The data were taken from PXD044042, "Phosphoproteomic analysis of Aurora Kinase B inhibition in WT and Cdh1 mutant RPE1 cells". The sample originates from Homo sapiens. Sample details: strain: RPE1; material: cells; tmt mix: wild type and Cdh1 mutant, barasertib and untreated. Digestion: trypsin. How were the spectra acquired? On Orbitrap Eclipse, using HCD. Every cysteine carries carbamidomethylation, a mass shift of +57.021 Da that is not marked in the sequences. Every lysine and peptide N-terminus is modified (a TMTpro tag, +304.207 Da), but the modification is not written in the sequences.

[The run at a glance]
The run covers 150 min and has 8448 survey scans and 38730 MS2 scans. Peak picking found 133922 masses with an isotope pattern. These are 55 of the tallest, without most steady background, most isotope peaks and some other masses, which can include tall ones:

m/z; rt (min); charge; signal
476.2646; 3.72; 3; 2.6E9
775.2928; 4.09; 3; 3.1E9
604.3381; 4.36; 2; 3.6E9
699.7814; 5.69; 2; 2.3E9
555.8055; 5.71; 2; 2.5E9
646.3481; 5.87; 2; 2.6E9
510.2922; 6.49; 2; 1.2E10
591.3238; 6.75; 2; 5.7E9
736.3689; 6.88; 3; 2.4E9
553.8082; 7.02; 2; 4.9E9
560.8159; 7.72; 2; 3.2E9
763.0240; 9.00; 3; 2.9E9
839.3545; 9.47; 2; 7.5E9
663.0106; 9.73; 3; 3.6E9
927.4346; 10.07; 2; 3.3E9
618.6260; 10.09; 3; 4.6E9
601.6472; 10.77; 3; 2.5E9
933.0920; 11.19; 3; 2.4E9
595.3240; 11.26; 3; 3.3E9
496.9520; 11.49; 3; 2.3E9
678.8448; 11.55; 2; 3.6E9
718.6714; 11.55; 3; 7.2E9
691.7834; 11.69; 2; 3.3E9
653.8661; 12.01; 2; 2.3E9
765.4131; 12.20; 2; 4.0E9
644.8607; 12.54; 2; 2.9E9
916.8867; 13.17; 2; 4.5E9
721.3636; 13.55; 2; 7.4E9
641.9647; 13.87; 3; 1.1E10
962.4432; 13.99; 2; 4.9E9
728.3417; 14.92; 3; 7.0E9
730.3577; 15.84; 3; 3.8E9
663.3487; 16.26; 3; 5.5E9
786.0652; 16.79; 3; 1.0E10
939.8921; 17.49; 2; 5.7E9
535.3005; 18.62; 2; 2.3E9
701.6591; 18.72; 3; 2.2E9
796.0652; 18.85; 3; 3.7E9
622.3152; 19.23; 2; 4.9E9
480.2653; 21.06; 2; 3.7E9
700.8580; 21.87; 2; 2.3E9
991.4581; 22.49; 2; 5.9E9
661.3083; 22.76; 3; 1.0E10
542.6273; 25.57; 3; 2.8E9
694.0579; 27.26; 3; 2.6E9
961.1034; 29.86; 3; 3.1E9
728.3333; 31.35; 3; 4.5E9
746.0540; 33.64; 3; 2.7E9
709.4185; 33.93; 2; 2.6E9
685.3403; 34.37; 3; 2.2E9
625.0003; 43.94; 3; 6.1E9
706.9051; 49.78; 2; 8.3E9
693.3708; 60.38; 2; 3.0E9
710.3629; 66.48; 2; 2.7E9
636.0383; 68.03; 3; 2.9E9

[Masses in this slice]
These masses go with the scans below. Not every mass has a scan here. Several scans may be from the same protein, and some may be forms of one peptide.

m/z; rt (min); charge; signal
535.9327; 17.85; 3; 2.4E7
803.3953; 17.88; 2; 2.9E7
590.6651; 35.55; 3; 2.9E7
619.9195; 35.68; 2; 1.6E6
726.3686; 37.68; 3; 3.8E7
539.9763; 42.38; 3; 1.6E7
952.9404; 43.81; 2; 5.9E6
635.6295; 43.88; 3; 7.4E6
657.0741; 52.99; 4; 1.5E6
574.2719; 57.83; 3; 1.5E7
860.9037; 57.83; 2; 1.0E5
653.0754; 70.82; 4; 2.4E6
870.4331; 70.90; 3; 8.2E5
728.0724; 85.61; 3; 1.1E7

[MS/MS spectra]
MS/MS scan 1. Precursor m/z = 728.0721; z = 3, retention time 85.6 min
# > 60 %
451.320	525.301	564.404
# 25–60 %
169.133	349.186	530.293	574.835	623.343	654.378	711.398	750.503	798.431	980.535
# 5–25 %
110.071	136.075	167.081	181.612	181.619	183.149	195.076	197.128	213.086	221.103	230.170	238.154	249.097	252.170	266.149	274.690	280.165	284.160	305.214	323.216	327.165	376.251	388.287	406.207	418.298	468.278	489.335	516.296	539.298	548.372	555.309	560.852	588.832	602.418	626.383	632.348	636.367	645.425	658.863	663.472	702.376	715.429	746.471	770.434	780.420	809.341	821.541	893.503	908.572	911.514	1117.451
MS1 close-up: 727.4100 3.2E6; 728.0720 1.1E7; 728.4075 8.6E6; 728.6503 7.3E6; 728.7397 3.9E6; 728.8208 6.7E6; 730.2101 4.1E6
Interpretation: YSVGSLS[Phospho]PVSASVLK (very strong)
Source protein: Protein DBF4 homolog A (DBF4, Q9UBU7)
Assignments: [(136.075, "imm(Y)"), (169.133, "int(PV-CO)"), (197.128, "int(PV)"), (266.149, "int(PVS-H2O)"), (284.160, "int(PVS)"), (305.214, "whole tag"), (451.320, "y1"), (468.278, "b1"), (555.309, "b2"), (564.404, "y2"), (626.383, "a3"), (636.367, "b3-H2O"), (654.378, "b3"), (663.472, "y3"), (711.398, "b4"), (750.503, "y4"), (770.434, "a5"), (780.420, "b5-H2O"), (798.431, "b5"), (821.541, "y5"), (893.503, "b6-H2O"), (908.572, "y6"), (911.514, "b6"), (980.535, "b7-H3PO4")]

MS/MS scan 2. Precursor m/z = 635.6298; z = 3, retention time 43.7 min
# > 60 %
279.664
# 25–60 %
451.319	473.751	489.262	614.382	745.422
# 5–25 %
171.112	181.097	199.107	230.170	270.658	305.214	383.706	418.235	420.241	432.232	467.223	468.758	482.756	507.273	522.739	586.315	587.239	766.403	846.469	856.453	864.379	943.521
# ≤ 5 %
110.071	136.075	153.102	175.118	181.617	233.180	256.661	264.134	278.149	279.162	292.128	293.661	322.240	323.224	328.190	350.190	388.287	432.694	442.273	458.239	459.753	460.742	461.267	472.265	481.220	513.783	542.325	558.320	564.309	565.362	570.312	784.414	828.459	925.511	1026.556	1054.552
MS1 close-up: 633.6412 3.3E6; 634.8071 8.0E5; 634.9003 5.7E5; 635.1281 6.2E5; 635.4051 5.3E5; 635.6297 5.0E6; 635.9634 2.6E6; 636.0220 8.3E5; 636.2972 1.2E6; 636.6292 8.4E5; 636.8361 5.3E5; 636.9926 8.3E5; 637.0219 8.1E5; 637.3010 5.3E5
Interpretation: DS[Phospho]PPT[Phospho]PTMYK (very strong)
Source protein: Palmitoyltransferase ZDHHC5 (ZDHHC5, Q9C0B5)
Assignments: [(136.075, "imm(Y)"), (171.112, "int(PT-CO)"), (181.097, "int(PT-H2O)"), (199.107, "int(PT)"), (305.214, "whole tag"), (420.241, "b1"), (451.319, "y1"), (472.265, "y5^2"), (489.262, "b2-H3PO4"), (513.783, "y6-H3PO4^2"), (586.315, "b3-H3PO4"), (587.239, "b2"), (614.382, "y2"), (745.422, "y3"), (828.459, "y4-H2O"), (846.469, "y4"), (864.379, "b5-H3PO4"), (925.511, "y5-H2O"), (943.521, "y5"), (1026.556, "y6-H3PO4")]

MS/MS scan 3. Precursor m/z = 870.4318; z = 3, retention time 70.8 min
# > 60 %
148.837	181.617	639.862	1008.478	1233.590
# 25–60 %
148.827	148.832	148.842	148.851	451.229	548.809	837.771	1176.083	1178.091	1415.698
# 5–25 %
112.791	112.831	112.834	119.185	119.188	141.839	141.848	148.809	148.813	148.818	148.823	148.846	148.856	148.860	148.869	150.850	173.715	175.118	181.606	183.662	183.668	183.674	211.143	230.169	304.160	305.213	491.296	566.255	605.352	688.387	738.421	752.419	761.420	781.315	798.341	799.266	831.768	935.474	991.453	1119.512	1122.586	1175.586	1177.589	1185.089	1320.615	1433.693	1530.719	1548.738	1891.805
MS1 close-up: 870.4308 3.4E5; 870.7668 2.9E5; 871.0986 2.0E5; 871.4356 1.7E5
Interpretation: EKDDLS[Phospho]PQPLMTDFER (very strong)
Source protein: Intermembrane lipid transfer protein VPS13D (VPS13D, Q5THJ4)
Assignments: [(175.118, "y1"), (211.143, "int(PL)"), (304.160, "y2"), (305.213, "whole tag"), (451.229, "y3"), (491.296, "b3^2"), (548.809, "b4^2"), (566.255, "y4"), (605.352, "b5^2"), (639.862, "b6-H3PO4^2"), (688.387, "b7-H3PO4^2"), (752.419, "b8-H3PO4^2"), (781.315, "y6-NH3"), (798.341, "y6"), (837.771, "p-H3PO4^3"), (991.453, "y8-NH3"), (1008.478, "y8"), (1119.512, "y9-NH3"), (1233.590, "y10"), (1415.698, "y12-H3PO4"), (1530.719, "y13-H3PO4")]

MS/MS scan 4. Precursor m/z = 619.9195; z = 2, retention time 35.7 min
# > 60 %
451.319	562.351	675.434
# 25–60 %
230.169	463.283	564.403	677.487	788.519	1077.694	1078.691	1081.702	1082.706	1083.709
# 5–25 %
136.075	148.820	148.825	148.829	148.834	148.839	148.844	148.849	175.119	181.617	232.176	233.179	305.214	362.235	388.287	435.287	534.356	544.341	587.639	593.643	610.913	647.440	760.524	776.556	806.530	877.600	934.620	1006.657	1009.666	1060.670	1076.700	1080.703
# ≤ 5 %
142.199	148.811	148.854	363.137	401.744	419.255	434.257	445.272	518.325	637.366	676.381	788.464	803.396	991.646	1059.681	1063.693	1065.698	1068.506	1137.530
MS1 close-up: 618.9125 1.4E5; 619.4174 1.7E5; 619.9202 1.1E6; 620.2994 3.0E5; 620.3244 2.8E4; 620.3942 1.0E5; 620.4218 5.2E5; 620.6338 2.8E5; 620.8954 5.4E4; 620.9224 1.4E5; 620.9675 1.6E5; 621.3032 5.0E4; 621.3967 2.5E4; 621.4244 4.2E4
Interpretation: no peptide assigned

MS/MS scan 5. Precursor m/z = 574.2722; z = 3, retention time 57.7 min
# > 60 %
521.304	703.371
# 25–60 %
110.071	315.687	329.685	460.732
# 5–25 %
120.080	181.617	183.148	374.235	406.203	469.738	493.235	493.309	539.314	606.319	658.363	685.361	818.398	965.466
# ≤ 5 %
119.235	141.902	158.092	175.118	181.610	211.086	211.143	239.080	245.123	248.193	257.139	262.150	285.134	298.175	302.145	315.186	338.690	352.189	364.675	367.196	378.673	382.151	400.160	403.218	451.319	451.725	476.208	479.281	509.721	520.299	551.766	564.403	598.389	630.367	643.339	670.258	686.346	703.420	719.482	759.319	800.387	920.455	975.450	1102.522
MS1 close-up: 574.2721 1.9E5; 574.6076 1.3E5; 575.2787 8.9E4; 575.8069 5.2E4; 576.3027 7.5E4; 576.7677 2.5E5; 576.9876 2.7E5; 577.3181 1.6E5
Interpretation: S[Phospho]FHFDPLSSGSR (very strong)
Source protein: Palmitoyltransferase ZDHHC5 (ZDHHC5, Q9C0B5)
Assignments: [(110.071, "imm(H)"), (120.080, "imm(F)"), (158.092, "y1-NH3"), (175.118, "y1"), (183.148, "int(PL-CO)"), (211.143, "int(PL)"), (245.123, "y2-NH3"), (257.139, "int(FH-CO)"), (262.150, "y2"), (285.134, "int(FH)"), (298.175, "int(PLS)"), (302.145, "y3-NH3"), (329.685, "b3-H3PO4^2"), (352.189, "y7^2"), (378.673, "b3^2"), (400.160, "int(HFD)"), (403.218, "b4-H3PO4^2"), (406.203, "y4"), (460.732, "b5-H3PO4^2"), (476.208, "y5-NH3"), (493.235, "y5"), (509.721, "b5^2"), (521.304, "b2-H3PO4"), (551.766, "y10^2"), (606.319, "y6"), (658.363, "b3-H3PO4"), (685.361, "y7-H2O"), (686.346, "y7-NH3"), (703.371, "y7"), (800.387, "y8-H2O"), (818.398, "y8"), (920.455, "b5-H3PO4"), (965.466, "y9"), (1102.522, "y10")]

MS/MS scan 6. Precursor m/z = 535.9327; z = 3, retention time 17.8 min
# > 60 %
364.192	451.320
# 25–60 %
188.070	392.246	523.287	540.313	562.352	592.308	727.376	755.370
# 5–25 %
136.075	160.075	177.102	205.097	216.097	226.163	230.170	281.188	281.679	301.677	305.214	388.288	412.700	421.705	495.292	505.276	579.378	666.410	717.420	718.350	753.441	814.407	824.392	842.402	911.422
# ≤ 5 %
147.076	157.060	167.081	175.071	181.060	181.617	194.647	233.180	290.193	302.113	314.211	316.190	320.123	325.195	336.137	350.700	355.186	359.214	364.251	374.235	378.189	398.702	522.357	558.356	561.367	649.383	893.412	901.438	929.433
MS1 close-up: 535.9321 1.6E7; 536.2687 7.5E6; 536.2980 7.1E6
Interpretation: SMS[Phospho]YSSQK (very strong)
Source protein: Palmitoyltransferase ZDHHC5 (ZDHHC5, Q9C0B5)
Assignments: [(136.075, "imm(Y)"), (147.076, "int(SS-CO)"), (157.060, "int(SS-H2O)"), (175.071, "int(SS)"), (216.097, "int(SQ)"), (226.163, "y1^2"), (281.679, "y2-NH3^2"), (290.193, "y2^2"), (305.214, "whole tag"), (325.195, "y3-NH3^2"), (364.251, "a1"), (392.246, "b1"), (451.320, "y1"), (495.292, "a2"), (505.276, "b2-H2O"), (523.287, "b2"), (561.367, "y2-H2O"), (562.352, "y2-NH3"), (579.378, "y2"), (592.308, "b3-H3PO4"), (649.383, "y3-NH3"), (666.410, "y3"), (753.441, "y4"), (755.370, "b4-H3PO4"), (842.402, "b5-H3PO4"), (929.433, "b6-H3PO4")]

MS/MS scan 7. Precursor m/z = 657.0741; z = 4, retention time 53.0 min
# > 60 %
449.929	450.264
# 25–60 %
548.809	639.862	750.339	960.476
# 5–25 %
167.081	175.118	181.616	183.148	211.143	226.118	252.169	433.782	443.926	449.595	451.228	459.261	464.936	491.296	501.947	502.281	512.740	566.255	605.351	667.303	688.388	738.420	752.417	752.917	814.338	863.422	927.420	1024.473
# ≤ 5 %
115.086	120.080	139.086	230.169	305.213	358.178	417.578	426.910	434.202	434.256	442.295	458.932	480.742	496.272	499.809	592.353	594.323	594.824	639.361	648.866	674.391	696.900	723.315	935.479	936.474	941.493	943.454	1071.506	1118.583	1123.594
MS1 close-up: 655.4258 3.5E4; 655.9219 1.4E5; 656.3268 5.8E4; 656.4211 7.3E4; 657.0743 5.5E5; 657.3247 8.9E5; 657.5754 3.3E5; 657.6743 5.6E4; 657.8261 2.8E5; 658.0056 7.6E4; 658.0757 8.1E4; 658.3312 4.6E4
Compared with scan 3, this peptide measures about 15.99 Da heavier. Shared peaks include scan 3's b3^2, b4^2, b5^2, y1, y3 and y4. Moved by the same mass: that scan's y6 to 814.338, y8 to 1024.473.
Interpretation: EKDDLS[Phospho]PQPLM[Oxidation]TDFER (very strong)
Source protein: Intermembrane lipid transfer protein VPS13D (VPS13D, Q5THJ4)
Assignments: [(120.080, "imm(F)"), (175.118, "y1"), (226.118, "y3^2"), (305.213, "whole tag"), (358.178, "int(PLM[Oxidation])"), (433.782, "b2^2"), (434.202, "y3-NH3"), (434.256, "b1"), (451.228, "y3"), (480.742, "y8-CH4SO^2"), (491.296, "b3^2"), (512.740, "y8^2"), (548.809, "b4^2"), (566.255, "y4"), (605.351, "b5^2"), (639.862, "b6-H3PO4^2"), (667.303, "y5"), (688.388, "b7-H3PO4^2"), (750.339, "y6-CH4SO"), (752.417, "b8-H3PO4^2"), (752.917, "b8-H3PO4^2 13C"), (814.338, "y6"), (863.422, "y7-CH4SO"), (927.420, "y7"), (960.476, "y8-CH4SO"), (1024.473, "y8")]

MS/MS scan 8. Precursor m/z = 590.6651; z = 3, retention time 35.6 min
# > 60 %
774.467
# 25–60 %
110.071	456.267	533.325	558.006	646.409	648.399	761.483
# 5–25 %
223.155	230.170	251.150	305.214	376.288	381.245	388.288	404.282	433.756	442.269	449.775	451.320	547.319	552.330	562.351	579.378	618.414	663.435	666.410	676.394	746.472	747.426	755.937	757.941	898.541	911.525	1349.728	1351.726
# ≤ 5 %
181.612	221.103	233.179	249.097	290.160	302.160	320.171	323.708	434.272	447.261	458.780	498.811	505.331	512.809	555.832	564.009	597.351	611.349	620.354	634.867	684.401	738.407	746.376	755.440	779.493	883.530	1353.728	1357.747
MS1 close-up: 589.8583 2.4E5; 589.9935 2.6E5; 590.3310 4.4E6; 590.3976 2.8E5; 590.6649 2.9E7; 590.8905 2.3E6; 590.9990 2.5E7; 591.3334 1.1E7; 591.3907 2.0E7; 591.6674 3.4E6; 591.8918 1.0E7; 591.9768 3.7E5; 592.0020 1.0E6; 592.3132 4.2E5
Interpretation: VELQHIS[Phospho]QK (very strong)
Source protein: Protein DBF4 homolog A (DBF4, Q9UBU7)
Assignments: [(110.071, "imm(H)"), (223.155, "int(HI-CO)"), (251.150, "int(HI)"), (305.214, "whole tag"), (376.288, "a1"), (381.245, "y4-H3PO4^2"), (404.282, "b1"), (447.261, "b5-H2O^2"), (449.775, "y5-H3PO4^2"), (451.320, "y1"), (456.267, "b5^2"), (505.331, "a2"), (512.809, "b6^2"), (533.325, "b2"), (547.319, "b7-H3PO4^2"), (558.006, "p-H3PO4^3"), (562.351, "y2-NH3"), (579.378, "y2"), (611.349, "b8-H3PO4^2"), (618.414, "a3"), (634.867, "y8-H3PO4^2"), (646.409, "b3"), (648.399, "y3-H3PO4"), (746.376, "y3"), (746.472, "a4"), (761.483, "y4-H3PO4"), (774.467, "b4"), (883.530, "a5"), (898.541, "y5-H3PO4"), (911.525, "b5")]

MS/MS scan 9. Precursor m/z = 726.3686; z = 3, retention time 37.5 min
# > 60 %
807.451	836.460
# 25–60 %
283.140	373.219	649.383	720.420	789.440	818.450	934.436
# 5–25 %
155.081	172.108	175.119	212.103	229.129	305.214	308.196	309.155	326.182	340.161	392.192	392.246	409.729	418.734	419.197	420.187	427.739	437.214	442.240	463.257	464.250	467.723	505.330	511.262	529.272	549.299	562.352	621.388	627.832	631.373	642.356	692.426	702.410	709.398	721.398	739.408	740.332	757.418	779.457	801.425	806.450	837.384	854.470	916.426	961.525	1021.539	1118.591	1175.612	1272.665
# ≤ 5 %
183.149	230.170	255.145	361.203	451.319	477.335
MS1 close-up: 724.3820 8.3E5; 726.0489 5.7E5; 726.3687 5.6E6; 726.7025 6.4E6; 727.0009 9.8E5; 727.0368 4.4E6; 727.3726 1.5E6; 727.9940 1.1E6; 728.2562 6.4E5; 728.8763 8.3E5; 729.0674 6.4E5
Interpretation: SLGSASPGPGQPPLSS[Phospho]PTR (very strong)
Source protein: Palmitoyltransferase ZDHHC5 (ZDHHC5, Q9C0B5)
Assignments: [(155.081, "int(PG)"), (175.119, "y1"), (212.103, "int(GPG)"), (283.140, "int(PGQ)"), (305.214, "whole tag"), (308.196, "int(PPL)"), (309.155, "int(PGPG)"), (340.161, "int(GPGQ)"), (373.219, "y3"), (392.246, "b1"), (418.734, "y8-H3PO4^2"), (419.197, "y7^2"), (437.214, "int(PGPGQ)"), (442.240, "y4-H3PO4"), (467.723, "y8^2"), (477.335, "a2"), (505.330, "b2"), (529.272, "y5-H3PO4"), (562.352, "b3"), (621.388, "a4"), (631.373, "b4-H2O"), (642.356, "y6-H3PO4"), (649.383, "b4"), (692.426, "a5"), (702.410, "b5-H2O"), (720.420, "b5"), (739.408, "y7-H3PO4"), (740.332, "y6"), (779.457, "a6"), (789.440, "b6-H2O"), (807.451, "b6"), (836.460, "y8-H3PO4"), (837.384, "y7"), (916.426, "y8-H2O"), (934.436, "y8"), (961.525, "b8"), (1021.539, "y10-H3PO4"), (1118.591, "y11-H3PO4"), (1175.612, "y12-H3PO4"), (1272.665, "y13-H3PO4")]

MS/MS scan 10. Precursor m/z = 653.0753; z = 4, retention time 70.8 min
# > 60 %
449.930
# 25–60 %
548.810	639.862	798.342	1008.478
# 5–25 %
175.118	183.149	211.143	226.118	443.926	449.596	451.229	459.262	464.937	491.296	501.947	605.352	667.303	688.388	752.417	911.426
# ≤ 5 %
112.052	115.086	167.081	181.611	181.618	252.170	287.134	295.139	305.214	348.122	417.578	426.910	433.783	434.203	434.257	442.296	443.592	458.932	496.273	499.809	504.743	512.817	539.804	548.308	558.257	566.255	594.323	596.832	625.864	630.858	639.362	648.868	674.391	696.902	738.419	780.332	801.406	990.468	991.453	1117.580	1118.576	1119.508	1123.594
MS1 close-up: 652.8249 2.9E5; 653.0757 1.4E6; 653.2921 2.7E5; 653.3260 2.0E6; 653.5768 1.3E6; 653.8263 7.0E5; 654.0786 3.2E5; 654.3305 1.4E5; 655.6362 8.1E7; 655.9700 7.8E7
Same neutral mass as scan 3, in a different charge state and at about the same time. Shared peaks include scan 3's b3^2, b4^2, b5^2, y1, y3, y4, y6 and y8.
Interpretation: EKDDLS[Phospho]PQPLMTDFER (very strong)
Source protein: Intermembrane lipid transfer protein VPS13D (VPS13D, Q5THJ4)
Assignments: [(175.118, "y1"), (183.149, "int(PL-CO)"), (211.143, "int(PL)"), (226.118, "y3^2"), (287.134, "y2-NH3"), (305.214, "whole tag"), (348.122, "int(MTD)"), (433.783, "b2^2"), (434.203, "y3-NH3"), (434.257, "b1"), (451.229, "y3"), (491.296, "b3^2"), (504.743, "y8^2"), (539.804, "b4-H2O^2"), (548.810, "b4^2"), (558.257, "int(PLMTD)"), (566.255, "y4"), (596.832, "b5-NH3^2"), (605.352, "b5^2"), (639.862, "b6-H3PO4^2"), (667.303, "y5"), (688.388, "b7-H3PO4^2"), (752.417, "b8-H3PO4^2"), (780.332, "y6-H2O"), (798.342, "y6"), (801.406, "b8^2"), (911.426, "y7"), (990.468, "y8-H2O"), (991.453, "y8-NH3"), (1008.478, "y8"), (1119.508, "y9-NH3")]

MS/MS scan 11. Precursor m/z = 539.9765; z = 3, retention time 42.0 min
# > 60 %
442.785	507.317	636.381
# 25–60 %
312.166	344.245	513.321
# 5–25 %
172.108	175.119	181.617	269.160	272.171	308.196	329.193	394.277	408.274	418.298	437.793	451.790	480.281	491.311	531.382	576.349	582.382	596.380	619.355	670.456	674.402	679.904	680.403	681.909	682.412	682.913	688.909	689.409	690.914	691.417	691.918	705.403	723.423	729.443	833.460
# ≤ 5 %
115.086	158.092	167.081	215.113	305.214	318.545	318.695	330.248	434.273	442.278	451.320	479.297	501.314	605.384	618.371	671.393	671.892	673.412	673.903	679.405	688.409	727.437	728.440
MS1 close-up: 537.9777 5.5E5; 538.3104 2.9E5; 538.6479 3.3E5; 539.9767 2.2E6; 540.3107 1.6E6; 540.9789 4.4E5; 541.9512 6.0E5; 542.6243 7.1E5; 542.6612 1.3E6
Interpretation: LLRQS[Phospho]PPLPGR (very strong)
Source protein: Palmitoyltransferase ZDHHC5 (ZDHHC5, Q9C0B5)
Assignments: [(158.092, "y1-NH3"), (175.119, "y1"), (215.113, "y2-NH3"), (305.214, "whole tag"), (308.196, "int(PPL)"), (312.166, "y3-NH3"), (318.695, "y6^2"), (329.193, "y3"), (344.245, "b3^2"), (408.274, "b4^2"), (418.298, "b1"), (442.278, "y4"), (442.785, "b5-H3PO4^2"), (491.311, "b6-H3PO4^2"), (507.317, "p-H3PO4^3"), (531.382, "b2"), (596.380, "b8-H3PO4^2"), (619.355, "y6-NH3"), (636.381, "y6"), (670.456, "b3-NH3"), (673.412, "b10-H3PO4^2"), (705.403, "y7-H3PO4"), (833.460, "y8-H3PO4")]

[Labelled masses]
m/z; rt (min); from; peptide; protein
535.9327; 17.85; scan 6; SMS[Phospho]YSSQK; ZDHHC5
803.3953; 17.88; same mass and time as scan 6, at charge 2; SMS[Phospho]YSSQK; ZDHHC5
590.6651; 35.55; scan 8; VELQHIS[Phospho]QK; DBF4
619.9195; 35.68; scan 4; unknown; -
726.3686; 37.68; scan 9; SLGSASPGPGQPPLSS[Phospho]PTR; ZDHHC5
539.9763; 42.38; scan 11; LLRQS[Phospho]PPLPGR; ZDHHC5
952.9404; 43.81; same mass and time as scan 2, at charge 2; DS[Phospho]PPT[Phospho]PTMYK; ZDHHC5
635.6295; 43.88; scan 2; DS[Phospho]PPT[Phospho]PTMYK; ZDHHC5
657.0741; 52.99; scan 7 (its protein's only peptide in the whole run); EKDDLS[Phospho]PQPLM[Oxidation]TDFER; VPS13D (rests on one peptide)
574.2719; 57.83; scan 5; S[Phospho]FHFDPLSSGSR; ZDHHC5
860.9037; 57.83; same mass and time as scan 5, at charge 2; S[Phospho]FHFDPLSSGSR; ZDHHC5
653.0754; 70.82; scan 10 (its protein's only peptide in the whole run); EKDDLS[Phospho]PQPLMTDFER; VPS13D (rests on one peptide)
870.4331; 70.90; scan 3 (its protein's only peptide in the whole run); EKDDLS[Phospho]PQPLMTDFER; VPS13D (rests on one peptide)
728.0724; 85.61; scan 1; YSVGSLS[Phospho]PVSASVLK; DBF4

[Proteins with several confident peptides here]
- Scans 1 and 8: 2 peptides of Protein DBF4 homolog A (DBF4, Q9UBU7). These scans cover residues 353-367 and 375-383 of its 674 residues.
- Scans 2, 5, 6, 9 and 11: 5 peptides of Palmitoyltransferase ZDHHC5 (ZDHHC5, Q9C0B5). These scans cover residues 344-353, 415-426, 550-560, 634-641 and 679-697 of its 715 residues.